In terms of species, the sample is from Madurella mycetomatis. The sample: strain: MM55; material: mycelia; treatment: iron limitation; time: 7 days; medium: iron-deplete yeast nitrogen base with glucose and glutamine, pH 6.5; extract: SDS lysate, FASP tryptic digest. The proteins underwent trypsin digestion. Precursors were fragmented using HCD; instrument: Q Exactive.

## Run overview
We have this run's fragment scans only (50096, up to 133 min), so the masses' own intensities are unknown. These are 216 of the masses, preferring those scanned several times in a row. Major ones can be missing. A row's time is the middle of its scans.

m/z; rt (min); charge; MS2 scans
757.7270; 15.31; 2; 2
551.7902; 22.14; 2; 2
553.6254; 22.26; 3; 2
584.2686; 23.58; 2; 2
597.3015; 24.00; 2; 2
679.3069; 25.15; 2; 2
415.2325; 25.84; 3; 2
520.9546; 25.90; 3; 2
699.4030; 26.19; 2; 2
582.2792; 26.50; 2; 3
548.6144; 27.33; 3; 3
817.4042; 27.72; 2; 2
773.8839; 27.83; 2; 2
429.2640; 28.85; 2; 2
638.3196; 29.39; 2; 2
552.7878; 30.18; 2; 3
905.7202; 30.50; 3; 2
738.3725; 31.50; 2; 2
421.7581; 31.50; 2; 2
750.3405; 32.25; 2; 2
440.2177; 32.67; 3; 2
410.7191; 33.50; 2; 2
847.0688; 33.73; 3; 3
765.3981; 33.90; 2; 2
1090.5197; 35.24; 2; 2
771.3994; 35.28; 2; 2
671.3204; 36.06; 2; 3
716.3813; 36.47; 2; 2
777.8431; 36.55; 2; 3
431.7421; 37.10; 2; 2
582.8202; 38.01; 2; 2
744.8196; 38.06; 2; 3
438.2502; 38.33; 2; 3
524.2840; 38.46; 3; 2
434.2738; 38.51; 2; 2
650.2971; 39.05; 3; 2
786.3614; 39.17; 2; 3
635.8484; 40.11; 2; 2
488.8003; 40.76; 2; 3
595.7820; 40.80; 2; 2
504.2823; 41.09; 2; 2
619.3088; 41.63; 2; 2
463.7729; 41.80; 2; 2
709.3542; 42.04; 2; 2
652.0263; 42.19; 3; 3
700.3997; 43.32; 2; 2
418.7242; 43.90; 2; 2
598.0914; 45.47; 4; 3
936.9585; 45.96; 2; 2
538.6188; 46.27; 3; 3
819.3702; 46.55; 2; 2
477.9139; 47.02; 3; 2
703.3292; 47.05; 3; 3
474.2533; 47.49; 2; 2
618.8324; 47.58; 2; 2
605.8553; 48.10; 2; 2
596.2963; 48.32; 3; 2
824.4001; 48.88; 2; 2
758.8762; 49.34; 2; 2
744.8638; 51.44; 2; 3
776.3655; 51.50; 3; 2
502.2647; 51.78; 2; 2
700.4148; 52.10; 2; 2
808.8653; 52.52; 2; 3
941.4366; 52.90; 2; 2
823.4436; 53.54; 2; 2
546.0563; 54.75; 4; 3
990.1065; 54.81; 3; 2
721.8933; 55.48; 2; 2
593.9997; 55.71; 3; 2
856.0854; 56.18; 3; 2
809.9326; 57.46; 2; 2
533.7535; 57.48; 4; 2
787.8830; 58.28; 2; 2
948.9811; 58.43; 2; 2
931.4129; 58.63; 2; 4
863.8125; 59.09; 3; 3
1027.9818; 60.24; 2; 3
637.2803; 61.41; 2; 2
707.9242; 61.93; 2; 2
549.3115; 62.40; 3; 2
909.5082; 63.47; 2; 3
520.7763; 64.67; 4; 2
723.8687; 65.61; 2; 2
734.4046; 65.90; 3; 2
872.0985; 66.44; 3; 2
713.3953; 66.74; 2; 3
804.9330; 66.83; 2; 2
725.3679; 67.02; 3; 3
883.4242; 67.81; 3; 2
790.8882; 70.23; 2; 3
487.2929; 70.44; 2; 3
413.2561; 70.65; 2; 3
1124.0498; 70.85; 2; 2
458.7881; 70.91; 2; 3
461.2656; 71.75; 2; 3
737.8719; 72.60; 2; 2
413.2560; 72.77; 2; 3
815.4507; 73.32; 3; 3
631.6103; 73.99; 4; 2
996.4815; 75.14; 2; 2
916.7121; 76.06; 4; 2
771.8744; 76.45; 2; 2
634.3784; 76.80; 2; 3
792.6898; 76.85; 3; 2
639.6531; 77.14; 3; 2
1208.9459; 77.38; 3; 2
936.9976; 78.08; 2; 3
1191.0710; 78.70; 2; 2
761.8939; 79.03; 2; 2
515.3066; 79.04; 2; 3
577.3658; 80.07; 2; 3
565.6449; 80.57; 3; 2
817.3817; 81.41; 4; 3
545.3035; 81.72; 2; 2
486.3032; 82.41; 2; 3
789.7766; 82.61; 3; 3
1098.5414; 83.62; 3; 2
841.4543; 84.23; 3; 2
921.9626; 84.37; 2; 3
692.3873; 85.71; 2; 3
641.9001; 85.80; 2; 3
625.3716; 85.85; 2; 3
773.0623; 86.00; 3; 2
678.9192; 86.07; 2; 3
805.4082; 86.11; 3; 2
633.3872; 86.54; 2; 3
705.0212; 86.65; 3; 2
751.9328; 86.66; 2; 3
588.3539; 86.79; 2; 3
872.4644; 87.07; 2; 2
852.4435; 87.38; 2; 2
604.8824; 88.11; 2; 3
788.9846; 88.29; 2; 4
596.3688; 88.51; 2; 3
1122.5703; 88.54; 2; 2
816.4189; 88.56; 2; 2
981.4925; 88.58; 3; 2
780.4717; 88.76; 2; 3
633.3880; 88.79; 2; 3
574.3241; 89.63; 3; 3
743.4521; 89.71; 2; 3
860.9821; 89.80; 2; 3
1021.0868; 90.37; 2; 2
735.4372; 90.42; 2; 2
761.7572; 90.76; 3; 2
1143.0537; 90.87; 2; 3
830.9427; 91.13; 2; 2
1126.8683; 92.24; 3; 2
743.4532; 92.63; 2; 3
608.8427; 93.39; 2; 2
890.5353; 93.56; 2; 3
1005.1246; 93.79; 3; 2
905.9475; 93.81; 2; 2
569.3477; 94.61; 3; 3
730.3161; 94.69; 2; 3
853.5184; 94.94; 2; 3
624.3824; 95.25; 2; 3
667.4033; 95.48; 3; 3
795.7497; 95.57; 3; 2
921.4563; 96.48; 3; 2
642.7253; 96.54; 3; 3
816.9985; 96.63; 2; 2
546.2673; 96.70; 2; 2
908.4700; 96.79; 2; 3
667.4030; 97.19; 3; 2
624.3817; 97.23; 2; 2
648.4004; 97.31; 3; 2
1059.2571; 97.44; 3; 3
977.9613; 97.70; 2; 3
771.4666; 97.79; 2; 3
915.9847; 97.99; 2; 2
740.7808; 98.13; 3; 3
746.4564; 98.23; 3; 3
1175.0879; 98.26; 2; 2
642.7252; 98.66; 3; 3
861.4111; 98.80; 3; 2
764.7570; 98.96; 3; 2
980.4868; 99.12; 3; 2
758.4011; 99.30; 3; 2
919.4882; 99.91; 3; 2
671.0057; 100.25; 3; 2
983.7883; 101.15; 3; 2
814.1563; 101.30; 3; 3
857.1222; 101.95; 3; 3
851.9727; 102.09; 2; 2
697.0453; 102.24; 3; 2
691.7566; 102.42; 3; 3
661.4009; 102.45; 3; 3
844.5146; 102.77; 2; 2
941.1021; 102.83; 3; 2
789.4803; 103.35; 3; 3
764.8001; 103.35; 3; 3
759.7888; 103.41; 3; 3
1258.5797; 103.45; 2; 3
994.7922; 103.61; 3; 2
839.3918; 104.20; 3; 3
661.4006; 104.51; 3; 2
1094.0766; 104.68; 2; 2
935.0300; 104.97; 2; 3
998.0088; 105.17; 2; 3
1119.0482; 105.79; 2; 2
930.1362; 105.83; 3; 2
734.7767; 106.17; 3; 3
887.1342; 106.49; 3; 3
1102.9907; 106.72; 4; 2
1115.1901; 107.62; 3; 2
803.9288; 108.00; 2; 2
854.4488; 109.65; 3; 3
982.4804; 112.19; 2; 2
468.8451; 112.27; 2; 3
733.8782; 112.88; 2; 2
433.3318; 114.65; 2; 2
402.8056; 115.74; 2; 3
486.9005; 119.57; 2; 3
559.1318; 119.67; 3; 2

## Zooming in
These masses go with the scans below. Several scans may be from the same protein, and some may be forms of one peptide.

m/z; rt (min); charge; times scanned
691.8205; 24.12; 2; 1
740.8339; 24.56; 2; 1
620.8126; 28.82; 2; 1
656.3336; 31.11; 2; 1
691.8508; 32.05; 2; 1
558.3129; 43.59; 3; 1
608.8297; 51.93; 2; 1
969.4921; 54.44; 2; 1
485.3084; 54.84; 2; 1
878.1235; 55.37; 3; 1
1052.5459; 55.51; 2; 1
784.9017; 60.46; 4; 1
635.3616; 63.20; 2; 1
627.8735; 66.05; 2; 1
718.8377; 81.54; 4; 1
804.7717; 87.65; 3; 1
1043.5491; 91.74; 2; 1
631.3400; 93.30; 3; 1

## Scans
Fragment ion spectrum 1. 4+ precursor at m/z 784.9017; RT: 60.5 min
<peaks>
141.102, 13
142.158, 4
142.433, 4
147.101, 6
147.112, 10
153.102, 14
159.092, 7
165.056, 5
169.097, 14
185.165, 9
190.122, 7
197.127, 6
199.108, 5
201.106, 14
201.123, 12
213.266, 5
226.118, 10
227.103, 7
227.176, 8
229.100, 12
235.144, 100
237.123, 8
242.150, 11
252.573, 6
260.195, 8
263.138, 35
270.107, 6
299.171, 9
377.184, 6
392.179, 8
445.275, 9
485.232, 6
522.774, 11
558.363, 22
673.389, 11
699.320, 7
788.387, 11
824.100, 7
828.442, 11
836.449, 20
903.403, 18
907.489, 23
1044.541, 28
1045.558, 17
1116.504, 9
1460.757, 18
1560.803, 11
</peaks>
Suggested sequence: YVEPAPMGSSEEGKLVTTTIHAYDIGQLK via the M+2 peak
Certainty: very likely
What each peak is: 141.102 -> internal-PA-CO, 147.112 -> y1, 169.097 -> internal-PA, 199.108 -> internal-EP-CO, 201.106 -> internal-PM-CO, 201.123 -> internal-VT, 227.103 -> internal-EP, 229.100 -> internal-PM, 235.144 -> a2, 242.150 -> internal-QL, 260.195 -> y2, 263.138 -> b2, 299.171 -> internal-IGQ, 392.179 -> b3, 445.275 -> y4, 522.774 -> y9^2, 558.363 -> y5, 673.389 -> y6, 828.442 -> y15-NH3^2, 836.449 -> y7, 907.489 -> y8, 1044.541 -> y9, 1460.757 -> y13

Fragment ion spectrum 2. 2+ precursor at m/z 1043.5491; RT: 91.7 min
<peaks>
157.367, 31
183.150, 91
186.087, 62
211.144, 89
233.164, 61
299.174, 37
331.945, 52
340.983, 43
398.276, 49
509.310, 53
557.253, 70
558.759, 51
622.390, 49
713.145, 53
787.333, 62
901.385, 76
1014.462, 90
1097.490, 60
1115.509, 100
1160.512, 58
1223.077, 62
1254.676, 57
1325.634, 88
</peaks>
Suggested sequence: AHANYTENLTPLLGQLFIA
Certainty: very likely
What each peak is: 299.174 -> internal-LGQ, 509.310 -> internal-PLLGQ, 557.253 -> b5, 622.390 -> internal-PLLGQL, 787.333 -> b7, 901.385 -> b8, 1014.462 -> b9, 1097.490 -> b10-H2O, 1115.509 -> b10, 1325.634 -> b12

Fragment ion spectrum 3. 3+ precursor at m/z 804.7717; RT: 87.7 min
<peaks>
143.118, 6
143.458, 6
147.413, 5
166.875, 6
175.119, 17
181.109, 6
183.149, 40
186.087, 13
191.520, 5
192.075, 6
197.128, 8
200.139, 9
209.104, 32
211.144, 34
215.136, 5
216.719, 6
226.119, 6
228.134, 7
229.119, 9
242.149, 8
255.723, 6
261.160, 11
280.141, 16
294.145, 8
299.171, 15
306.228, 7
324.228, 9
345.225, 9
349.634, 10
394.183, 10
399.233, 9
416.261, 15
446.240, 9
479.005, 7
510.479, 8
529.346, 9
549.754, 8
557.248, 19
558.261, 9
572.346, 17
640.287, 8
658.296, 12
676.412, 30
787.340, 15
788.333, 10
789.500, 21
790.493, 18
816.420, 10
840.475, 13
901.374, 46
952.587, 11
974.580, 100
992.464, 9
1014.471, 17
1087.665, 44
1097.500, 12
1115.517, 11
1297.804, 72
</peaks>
Against scan 2, this peptide measures about 326.21 Da heavier. Recurring here: scan 2's b5, b7, b8, b9 and b10.
Suggested sequence: AHANYTENLTPLLGQLFIAGLR
Certainty: near certain
What each peak is: 175.119 -> y1, 181.109 -> a2, 183.149 -> internal-PL-CO, 186.087 -> internal-AN, 200.139 -> internal-NL-CO, 209.104 -> b2, 211.144 -> internal-PL, 228.134 -> internal-NL, 242.149 -> internal-QL, 261.160 -> internal-LF, 280.141 -> b3, 299.171 -> internal-LGQ, 324.228 -> internal-PLL, 345.225 -> y3, 394.183 -> b4, 399.233 -> y4-NH3, 416.261 -> y4, 446.240 -> internal-GQLF, 529.346 -> y5, 549.754 -> b10-NH3^2, 557.248 -> b5, 558.261 -> b10^2, 640.287 -> b6-H2O, 658.296 -> b6, 676.412 -> y6, 787.340 -> b7, 789.500 -> y7, 901.374 -> b8, 974.580 -> y9, 1014.471 -> b9, 1087.665 -> y10, 1097.500 -> b10-H2O, 1115.517 -> b10, 1297.804 -> y12

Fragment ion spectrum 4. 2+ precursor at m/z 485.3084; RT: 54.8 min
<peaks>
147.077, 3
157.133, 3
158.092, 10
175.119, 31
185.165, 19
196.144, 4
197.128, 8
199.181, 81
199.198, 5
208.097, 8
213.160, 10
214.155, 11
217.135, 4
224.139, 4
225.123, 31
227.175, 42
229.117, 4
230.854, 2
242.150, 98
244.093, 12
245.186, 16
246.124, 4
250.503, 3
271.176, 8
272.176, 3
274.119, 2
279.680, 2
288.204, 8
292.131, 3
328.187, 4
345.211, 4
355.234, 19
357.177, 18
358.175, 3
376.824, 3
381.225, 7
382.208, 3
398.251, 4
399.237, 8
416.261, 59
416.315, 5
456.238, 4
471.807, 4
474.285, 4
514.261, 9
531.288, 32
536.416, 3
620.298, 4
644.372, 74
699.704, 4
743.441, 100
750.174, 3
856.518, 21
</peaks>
Suggested sequence: LLVLDQLR
Certainty: near certain
What each peak is: 158.092 -> y1-NH3, 175.119 -> y1, 185.165 -> internal-LV-CO, 199.181 -> a2, 213.160 -> internal-LV, 214.155 -> internal-QL-CO, 227.175 -> b2, 229.117 -> internal-LD, 242.150 -> internal-QL, 244.093 -> internal-DQ, 271.176 -> y2-NH3, 288.204 -> y2, 328.187 -> internal-VLD, 357.177 -> internal-LDQ, 398.251 -> y3-H2O, 399.237 -> y3-NH3, 416.261 -> y3, 514.261 -> y4-NH3, 531.288 -> y4, 644.372 -> y5, 743.441 -> y6, 856.518 -> y7

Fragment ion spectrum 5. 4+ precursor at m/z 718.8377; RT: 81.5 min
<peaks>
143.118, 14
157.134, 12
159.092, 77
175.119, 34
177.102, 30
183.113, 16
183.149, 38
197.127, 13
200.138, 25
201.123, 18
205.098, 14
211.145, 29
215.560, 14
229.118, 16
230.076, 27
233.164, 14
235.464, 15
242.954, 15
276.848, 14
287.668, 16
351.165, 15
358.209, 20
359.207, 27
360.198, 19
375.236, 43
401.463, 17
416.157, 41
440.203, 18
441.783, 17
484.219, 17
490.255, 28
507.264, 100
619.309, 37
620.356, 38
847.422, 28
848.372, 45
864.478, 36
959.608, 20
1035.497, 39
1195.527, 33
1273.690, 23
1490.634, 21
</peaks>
Suggested sequence: no reliable match

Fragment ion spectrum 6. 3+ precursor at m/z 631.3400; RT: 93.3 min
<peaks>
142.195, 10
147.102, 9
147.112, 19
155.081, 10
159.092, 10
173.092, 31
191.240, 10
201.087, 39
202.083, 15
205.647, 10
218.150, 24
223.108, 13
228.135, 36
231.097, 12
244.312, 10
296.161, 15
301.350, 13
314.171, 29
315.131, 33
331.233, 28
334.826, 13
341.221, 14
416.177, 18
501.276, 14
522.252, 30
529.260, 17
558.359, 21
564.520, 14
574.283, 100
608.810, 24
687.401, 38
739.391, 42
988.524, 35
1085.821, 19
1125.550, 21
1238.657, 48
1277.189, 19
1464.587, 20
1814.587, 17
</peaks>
Suggested sequence: EAILNSYIETAENILAK
Certainty: near certain
What each peak is: 147.112 -> y1, 173.092 -> a2, 201.087 -> b2, 218.150 -> y2, 296.161 -> b3-H2O, 314.171 -> b3, 315.131 -> internal-AEN, 331.233 -> y3, 416.177 -> internal-TAEN, 558.359 -> y5, 687.401 -> y6, 988.524 -> y9

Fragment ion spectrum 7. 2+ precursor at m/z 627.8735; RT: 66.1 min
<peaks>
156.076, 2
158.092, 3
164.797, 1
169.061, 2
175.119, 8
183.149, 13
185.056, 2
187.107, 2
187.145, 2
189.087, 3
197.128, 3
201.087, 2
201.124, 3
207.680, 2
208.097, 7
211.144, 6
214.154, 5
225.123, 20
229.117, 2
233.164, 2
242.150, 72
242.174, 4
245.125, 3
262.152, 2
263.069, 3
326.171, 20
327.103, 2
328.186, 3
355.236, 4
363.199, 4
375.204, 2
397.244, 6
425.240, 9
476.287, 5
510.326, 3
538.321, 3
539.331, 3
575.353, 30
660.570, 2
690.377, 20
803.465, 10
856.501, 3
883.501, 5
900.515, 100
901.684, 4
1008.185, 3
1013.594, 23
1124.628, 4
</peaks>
Suggested sequence: IQIPIDVLTSR
Certainty: near certain
What each peak is: 158.092 -> y1-NH3, 175.119 -> y1, 183.149 -> internal-IP-CO, 189.087 -> internal-TS, 201.124 -> internal-ID-CO, 211.144 -> internal-IP, 214.154 -> a2, 225.123 -> b2-NH3, 229.117 -> internal-ID, 242.150 -> b2, 245.125 -> y2-NH3, 262.152 -> y2, 326.171 -> internal-PID, 328.186 -> internal-IDV, 355.236 -> b3, 363.199 -> y3, 425.240 -> internal-PIDV, 476.287 -> y4, 538.321 -> internal-PIDVL, 575.353 -> y5, 690.377 -> y6, 803.465 -> y7, 883.501 -> y8-NH3, 900.515 -> y8, 1013.594 -> y9, 1124.628 -> y10-NH3

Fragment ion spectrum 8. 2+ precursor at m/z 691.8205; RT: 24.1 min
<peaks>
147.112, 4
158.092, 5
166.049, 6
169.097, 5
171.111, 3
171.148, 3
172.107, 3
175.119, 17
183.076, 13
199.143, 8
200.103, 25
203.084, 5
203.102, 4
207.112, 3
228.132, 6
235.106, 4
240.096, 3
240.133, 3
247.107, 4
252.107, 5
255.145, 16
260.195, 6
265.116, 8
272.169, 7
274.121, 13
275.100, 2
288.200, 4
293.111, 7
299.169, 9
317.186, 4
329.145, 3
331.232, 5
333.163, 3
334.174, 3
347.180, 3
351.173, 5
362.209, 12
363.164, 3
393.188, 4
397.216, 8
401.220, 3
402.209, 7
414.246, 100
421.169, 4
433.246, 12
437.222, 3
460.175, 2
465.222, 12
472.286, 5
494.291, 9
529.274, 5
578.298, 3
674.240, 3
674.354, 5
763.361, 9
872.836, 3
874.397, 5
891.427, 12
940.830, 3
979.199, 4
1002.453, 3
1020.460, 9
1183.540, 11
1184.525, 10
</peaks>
Suggested sequence: AQYEQAYDPAAR
Certainty: near certain
What each peak is: 158.092 -> y1-NH3, 169.097 -> internal-PA, 172.107 -> a2, 175.119 -> y1, 183.076 -> b2-NH3, 200.103 -> b2, 207.112 -> internal-AY-CO, 235.106 -> internal-AY, 240.133 -> internal-PAA, 265.116 -> internal-YE-CO, 275.100 -> internal-YE-H2O, 293.111 -> internal-YE, 329.145 -> internal-EQA, 363.164 -> b3, 397.216 -> y4-NH3, 414.246 -> y4, 421.169 -> internal-QYE, 437.222 -> y8-H2O^2, 529.274 -> y5, 763.361 -> y7, 874.397 -> y8-NH3, 891.427 -> y8, 1002.453 -> y9-H2O, 1020.460 -> y9, 1183.540 -> y10

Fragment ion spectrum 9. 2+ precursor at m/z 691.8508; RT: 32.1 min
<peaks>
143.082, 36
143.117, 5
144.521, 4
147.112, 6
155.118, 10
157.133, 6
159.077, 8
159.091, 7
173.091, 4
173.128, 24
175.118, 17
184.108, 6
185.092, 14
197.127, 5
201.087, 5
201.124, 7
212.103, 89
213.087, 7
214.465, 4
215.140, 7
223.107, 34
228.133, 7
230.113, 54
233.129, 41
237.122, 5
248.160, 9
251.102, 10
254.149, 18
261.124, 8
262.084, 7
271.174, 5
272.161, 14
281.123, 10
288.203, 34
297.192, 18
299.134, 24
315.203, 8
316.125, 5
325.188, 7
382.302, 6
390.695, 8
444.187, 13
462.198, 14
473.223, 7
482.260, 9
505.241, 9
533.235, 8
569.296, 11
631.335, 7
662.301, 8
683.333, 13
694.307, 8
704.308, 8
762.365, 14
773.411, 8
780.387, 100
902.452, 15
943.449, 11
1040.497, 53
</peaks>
Suggested sequence: AASIPYPNSYATK
Certainty: near certain
What each peak is: 143.082 -> b2, 147.112 -> y1, 159.077 -> internal-AS, 173.091 -> internal-AT, 173.128 -> internal-SI-CO, 201.124 -> internal-SI, 212.103 -> b3-H2O, 223.107 -> internal-SY-CO, 230.113 -> b3, 233.129 -> internal-PY-CO, 248.160 -> y2, 251.102 -> internal-SY, 254.149 -> internal-ASI-H2O, 261.124 -> internal-PY, 272.161 -> internal-ASI, 281.123 -> internal-PNS-H2O, 299.134 -> internal-PNS, 325.188 -> b4-H2O, 390.695 -> y7^2, 462.198 -> internal-YPNS, 482.260 -> y4, 533.235 -> internal-PNSYA, 569.296 -> y5, 683.333 -> y6, 780.387 -> y7, 943.449 -> y8, 1040.497 -> y9

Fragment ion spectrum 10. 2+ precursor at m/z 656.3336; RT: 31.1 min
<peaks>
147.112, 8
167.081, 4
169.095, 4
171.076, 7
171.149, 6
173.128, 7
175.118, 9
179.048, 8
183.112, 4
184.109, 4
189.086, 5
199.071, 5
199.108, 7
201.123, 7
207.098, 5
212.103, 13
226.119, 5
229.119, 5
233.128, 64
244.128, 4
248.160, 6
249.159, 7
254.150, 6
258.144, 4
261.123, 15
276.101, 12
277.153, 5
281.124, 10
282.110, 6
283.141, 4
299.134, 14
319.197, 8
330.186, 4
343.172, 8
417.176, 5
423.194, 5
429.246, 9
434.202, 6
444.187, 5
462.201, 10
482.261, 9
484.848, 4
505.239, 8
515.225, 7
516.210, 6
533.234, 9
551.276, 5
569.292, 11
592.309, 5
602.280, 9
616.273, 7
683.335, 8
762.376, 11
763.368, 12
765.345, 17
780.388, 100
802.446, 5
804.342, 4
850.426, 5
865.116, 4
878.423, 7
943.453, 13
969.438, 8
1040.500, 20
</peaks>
Against scan 9, the neutral mass is about 71.03 Da lighter. Shared peaks include scan 9's y1, y2, y4, y5, y6, y7, y8 and y9.
Suggested sequence: ASIPYPNSYATK
Certainty: near certain
What each peak is: 147.112 -> y1, 248.160 -> y2, 254.150 -> b3-H2O, 281.124 -> internal-PNS-H2O, 299.134 -> internal-PNS, 319.197 -> y3, 462.201 -> internal-YPNS, 482.261 -> y4, 533.234 -> internal-PNSYA, 551.276 -> y5-H2O, 569.292 -> y5, 683.335 -> y6, 762.376 -> y7-H2O, 763.368 -> y7-NH3, 780.388 -> y7, 943.453 -> y8, 1040.500 -> y9

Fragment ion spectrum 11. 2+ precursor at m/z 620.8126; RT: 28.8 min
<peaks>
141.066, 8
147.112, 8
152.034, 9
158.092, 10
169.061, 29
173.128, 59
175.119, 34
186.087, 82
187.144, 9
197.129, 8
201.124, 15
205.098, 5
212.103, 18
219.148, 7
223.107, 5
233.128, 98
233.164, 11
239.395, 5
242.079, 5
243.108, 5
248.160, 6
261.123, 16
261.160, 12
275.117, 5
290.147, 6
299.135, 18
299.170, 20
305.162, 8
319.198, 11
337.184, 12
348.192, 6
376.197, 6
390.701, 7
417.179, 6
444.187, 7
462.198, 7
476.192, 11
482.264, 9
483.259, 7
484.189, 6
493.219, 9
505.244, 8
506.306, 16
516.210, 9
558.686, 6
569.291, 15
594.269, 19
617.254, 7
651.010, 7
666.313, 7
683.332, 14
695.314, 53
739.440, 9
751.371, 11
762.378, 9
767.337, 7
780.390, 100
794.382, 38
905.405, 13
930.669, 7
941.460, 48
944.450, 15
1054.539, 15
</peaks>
Compared with scan 10, the neutral mass is about 71.04 Da lighter. The peaks in common include scan 10's y1, y2, y3, y4, y5, y6 and y7.
Suggested sequence: SIPYPNSYATK
Certainty: near certain
What each peak is: 147.112 -> y1, 173.128 -> a2, 201.124 -> b2, 248.160 -> y2, 299.135 -> internal-PNS, 319.198 -> y3, 390.701 -> y7^2, 462.198 -> internal-YPNS, 482.264 -> y4, 569.291 -> y5, 666.313 -> y6-NH3, 683.332 -> y6, 762.378 -> y7-H2O, 780.390 -> y7, 905.405 -> b8-NH3

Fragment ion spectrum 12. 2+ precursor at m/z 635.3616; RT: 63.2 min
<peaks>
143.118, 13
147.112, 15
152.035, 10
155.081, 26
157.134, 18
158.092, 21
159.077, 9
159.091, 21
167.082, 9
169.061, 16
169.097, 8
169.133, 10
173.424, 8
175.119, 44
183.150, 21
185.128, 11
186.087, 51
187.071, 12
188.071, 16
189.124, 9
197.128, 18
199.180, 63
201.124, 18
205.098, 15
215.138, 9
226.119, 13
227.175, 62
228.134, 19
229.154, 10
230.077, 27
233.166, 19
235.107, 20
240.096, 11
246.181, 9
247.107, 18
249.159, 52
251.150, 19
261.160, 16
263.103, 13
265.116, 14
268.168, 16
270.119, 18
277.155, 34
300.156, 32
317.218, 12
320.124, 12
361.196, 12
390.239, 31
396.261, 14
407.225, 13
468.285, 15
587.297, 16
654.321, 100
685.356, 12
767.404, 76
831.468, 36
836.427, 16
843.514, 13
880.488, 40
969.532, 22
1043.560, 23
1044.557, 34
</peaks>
Suggested sequence: LLYLLGYTSAR
Certainty: very likely
What each peak is: 158.092 -> y1-NH3, 175.119 -> y1, 199.180 -> a2, 227.175 -> b2, 390.239 -> b3, 654.321 -> y6, 767.404 -> y7, 880.488 -> y8, 1043.560 -> y9

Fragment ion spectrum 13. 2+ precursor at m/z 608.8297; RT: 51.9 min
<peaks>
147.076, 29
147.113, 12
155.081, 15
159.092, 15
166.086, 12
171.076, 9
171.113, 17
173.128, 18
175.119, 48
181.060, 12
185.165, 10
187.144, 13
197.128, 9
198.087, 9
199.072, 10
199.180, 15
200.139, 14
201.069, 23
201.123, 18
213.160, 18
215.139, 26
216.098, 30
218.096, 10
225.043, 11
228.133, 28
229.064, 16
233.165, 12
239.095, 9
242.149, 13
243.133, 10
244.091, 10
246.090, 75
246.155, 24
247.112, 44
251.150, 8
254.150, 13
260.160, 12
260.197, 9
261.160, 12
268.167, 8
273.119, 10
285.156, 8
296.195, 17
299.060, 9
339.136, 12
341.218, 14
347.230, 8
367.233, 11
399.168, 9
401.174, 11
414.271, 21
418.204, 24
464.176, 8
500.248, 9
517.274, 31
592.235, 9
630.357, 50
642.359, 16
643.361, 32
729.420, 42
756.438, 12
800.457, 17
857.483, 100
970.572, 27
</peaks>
Suggested sequence: MNIGAVIVGADR via the M+1 peak
Certainty: near certain
What each peak is: 175.119 -> y1, 218.096 -> a2, 228.133 -> internal-GAV, 229.064 -> b2-NH3, 242.149 -> internal-IGA, 244.091 -> internal-GAD, 246.090 -> b2, 273.119 -> y2-NH3, 285.156 -> internal-NIG, 341.218 -> internal-IGAV, 399.168 -> b4-NH3, 401.174 -> y4-NH3, 418.204 -> y4, 500.248 -> y5-NH3, 517.274 -> y5, 630.357 -> y6, 729.420 -> y7, 800.457 -> y8, 857.483 -> y9, 970.572 -> y10

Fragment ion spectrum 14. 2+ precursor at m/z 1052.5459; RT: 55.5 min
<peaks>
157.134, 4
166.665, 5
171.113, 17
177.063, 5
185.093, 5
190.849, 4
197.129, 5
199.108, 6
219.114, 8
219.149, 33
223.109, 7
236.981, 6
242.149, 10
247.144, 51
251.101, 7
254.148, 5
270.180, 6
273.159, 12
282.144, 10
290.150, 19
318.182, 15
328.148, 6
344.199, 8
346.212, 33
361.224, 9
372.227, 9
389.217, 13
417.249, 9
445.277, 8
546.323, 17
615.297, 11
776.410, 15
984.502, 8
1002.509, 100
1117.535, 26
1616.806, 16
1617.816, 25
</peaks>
Suggested sequence: FVVAAPTTSIDPETETGAGIK
Certainty: very likely
What each peak is: 171.113 -> internal-VA, 199.108 -> internal-PT, 219.149 -> a2, 242.149 -> internal-VAA, 247.144 -> b2, 270.180 -> internal-VVA, 328.148 -> internal-PET, 346.212 -> b3, 417.249 -> b4, 445.277 -> y5, 546.323 -> y6, 615.297 -> internal-PTTSID, 776.410 -> y8, 984.502 -> y10-H2O, 1002.509 -> y10, 1117.535 -> y11, 1616.806 -> y16, 1617.816 -> y16 M+1

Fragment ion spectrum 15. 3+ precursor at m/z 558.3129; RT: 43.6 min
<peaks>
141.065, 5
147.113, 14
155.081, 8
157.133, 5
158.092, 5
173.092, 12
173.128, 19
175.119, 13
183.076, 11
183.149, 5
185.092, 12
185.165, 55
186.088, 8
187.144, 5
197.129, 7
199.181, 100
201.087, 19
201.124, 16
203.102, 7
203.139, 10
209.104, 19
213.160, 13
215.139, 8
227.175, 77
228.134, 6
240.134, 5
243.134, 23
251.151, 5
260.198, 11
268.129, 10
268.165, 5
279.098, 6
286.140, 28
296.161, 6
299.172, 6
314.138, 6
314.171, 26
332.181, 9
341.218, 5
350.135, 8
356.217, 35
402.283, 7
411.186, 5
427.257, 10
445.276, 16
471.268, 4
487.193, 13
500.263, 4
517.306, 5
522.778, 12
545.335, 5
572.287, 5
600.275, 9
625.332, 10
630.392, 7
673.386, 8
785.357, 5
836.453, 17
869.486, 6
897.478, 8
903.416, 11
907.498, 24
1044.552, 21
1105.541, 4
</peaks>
Suggested sequence: LVTTTIHAYDIGQLK
Certainty: near certain
What each peak is: 147.113 -> y1, 185.165 -> a2, 213.160 -> b2, 260.198 -> y2, 286.140 -> internal-DIG, 299.172 -> internal-IGQ, 350.135 -> internal-AYD, 445.276 -> y4, 487.193 -> internal-HAYD, 522.778 -> y9^2, 673.386 -> y6, 836.453 -> y7, 907.498 -> y8, 1044.552 -> y9

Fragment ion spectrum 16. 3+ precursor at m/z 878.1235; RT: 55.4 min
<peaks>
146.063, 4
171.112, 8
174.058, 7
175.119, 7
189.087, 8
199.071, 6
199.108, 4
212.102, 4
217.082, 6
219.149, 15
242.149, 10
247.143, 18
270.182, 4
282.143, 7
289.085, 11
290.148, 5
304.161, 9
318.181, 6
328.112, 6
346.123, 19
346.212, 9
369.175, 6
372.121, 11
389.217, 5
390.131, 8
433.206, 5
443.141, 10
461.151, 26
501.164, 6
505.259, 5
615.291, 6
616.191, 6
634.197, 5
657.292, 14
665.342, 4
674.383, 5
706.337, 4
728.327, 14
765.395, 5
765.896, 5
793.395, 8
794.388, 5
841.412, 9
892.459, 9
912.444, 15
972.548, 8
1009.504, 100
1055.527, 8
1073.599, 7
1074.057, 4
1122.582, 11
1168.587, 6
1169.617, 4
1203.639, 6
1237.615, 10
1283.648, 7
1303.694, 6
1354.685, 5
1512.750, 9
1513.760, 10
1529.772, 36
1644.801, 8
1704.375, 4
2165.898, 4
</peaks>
Suggested sequence: FVVAAPTTSIDPETETGAGIKIEER via the M+1 peak
Certainty: very likely
What each peak is: 175.119 -> y1, 219.149 -> a2, 242.149 -> internal-VAA, 247.143 -> b2, 270.182 -> internal-VVA, 304.161 -> y2, 346.212 -> b3, 433.206 -> y3, 674.383 -> y5, 765.395 -> y14^2, 765.896 -> y14^2 M+1, 972.548 -> y9, 1073.599 -> y10, 1303.694 -> y12, 1512.750 -> y14-NH3, 1513.760 -> y14-NH3 M+1, 1529.772 -> y14, 1644.801 -> y15

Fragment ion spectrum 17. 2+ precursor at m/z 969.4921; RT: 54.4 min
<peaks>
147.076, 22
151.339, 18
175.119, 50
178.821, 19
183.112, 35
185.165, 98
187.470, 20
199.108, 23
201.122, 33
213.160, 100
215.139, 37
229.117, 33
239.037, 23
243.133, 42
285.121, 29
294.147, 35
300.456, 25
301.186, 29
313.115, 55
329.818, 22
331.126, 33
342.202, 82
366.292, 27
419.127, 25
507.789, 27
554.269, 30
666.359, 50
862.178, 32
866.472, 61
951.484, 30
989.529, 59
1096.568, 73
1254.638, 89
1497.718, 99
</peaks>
Suggested sequence: VIEVGADGTTESIITNYR
Certainty: very likely
What each peak is: 175.119 -> y1, 183.112 -> internal-SI-H2O, 185.165 -> a2, 201.122 -> internal-SI, 213.160 -> b2, 215.139 -> internal-IT, 229.117 -> internal-EV, 243.133 -> internal-IE, 342.202 -> b3, 666.359 -> y5, 866.472 -> y7, 1096.568 -> y9, 1254.638 -> y11, 1497.718 -> y14

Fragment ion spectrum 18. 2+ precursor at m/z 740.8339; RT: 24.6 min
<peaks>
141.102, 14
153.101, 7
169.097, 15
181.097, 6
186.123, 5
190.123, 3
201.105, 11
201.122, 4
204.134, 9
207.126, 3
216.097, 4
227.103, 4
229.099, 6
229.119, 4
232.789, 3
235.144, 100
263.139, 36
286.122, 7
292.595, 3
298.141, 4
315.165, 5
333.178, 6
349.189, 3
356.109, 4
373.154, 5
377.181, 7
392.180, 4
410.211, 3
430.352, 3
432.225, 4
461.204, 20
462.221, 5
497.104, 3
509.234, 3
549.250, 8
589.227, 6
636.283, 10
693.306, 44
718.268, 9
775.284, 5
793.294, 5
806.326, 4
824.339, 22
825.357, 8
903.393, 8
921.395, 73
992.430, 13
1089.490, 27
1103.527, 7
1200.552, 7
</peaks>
Suggested sequence: YVEPAPMGSSEEGK
Certainty: near certain
What each peak is: 141.102 -> internal-PA-CO, 169.097 -> internal-PA, 186.123 -> y2-H2O, 201.105 -> internal-PM-CO, 201.122 -> internal-VE-CO, 204.134 -> y2, 227.103 -> internal-EP, 229.099 -> internal-PM, 229.119 -> internal-VE, 235.144 -> a2, 263.139 -> b2, 286.122 -> internal-PMG, 298.141 -> internal-EPA, 315.165 -> y3-H2O, 333.178 -> y3, 373.154 -> internal-PMGS, 392.180 -> b3, 461.204 -> y9^2, 462.221 -> y4, 549.250 -> y5, 589.227 -> internal-PMGSSE, 636.283 -> y6, 693.306 -> y7, 806.326 -> y8-H2O, 824.339 -> y8, 903.393 -> y9-H2O, 921.395 -> y9, 992.430 -> y10, 1089.490 -> y11

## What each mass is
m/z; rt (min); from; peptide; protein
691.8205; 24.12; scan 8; AQYEQAYDPAAR; Growth hormone-inducible transmembrane protein (A0A175WAZ9)
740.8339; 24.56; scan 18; YVEPAPMGSSEEGK; Inorganic phosphate transport protein PHO88 (A0A175VQY2)
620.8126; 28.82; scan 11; SIPYPNSYATK; Microsomal glutathione S-transferase 3 (A0A175W4N1)
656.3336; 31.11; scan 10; ASIPYPNSYATK; Microsomal glutathione S-transferase 3 (A0A175W4N1)
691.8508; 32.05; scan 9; AASIPYPNSYATK; Microsomal glutathione S-transferase 3 (A0A175W4N1)
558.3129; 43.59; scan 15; LVTTTIHAYDIGQLK; Inorganic phosphate transport protein PHO88 (A0A175VQY2)
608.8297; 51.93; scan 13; MNIGAVIVGADR via the M+1 peak; MRI1
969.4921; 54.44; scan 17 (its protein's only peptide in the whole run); VIEVGADGTTESIITNYR; Mannitol-1-phosphate 5-dehydrogenase (A0A175VV61) (rests on one peptide)
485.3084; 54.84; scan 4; LLVLDQLR; MRI1
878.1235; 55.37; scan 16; FVVAAPTTSIDPETETGAGIKIEER via the M+1 peak; MRI1
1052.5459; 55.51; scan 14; FVVAAPTTSIDPETETGAGIK; MRI1
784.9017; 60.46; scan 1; YVEPAPMGSSEEGKLVTTTIHAYDIGQLK via the M+2 peak; Inorganic phosphate transport protein PHO88 (A0A175VQY2)
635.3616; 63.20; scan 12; LLYLLGYTSAR; Microsomal glutathione S-transferase 3 (A0A175W4N1)
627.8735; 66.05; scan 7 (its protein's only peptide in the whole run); IQIPIDVLTSR; PRA1 family protein (A0A175VRV7) (rests on one peptide)
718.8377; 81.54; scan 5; no label; -
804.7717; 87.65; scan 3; AHANYTENLTPLLGQLFIAGLR; Microsomal glutathione S-transferase 3 (A0A175W4N1)
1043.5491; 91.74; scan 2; AHANYTENLTPLLGQLFIA; Microsomal glutathione S-transferase 3 (A0A175W4N1)
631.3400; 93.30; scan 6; EAILNSYIETAENILAK; MRI1

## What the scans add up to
- Scans 1, 15 and 18: 3 peptides of Inorganic phosphate transport protein PHO88 (MMYC01_209678, A0A175VQY2). These scans cover residues 67-95 of its 191 residues.
- Scans 2, 3, 9, 10, 11 and 12: 6 peptides of Microsomal glutathione S-transferase 3 (MMYC01_205845, A0A175W4N1). These scans cover residues 36-48, 66-87 and 104-114 of its 149 residues.
- Scans 4, 6, 13, 14 and 16: 5 peptides of Methylthioribose-1-phosphate isomerase (MRI1, A0A175VPT6). These scans cover residues 14-21, 124-140, 248-259 and 286-310 of its 386 residues.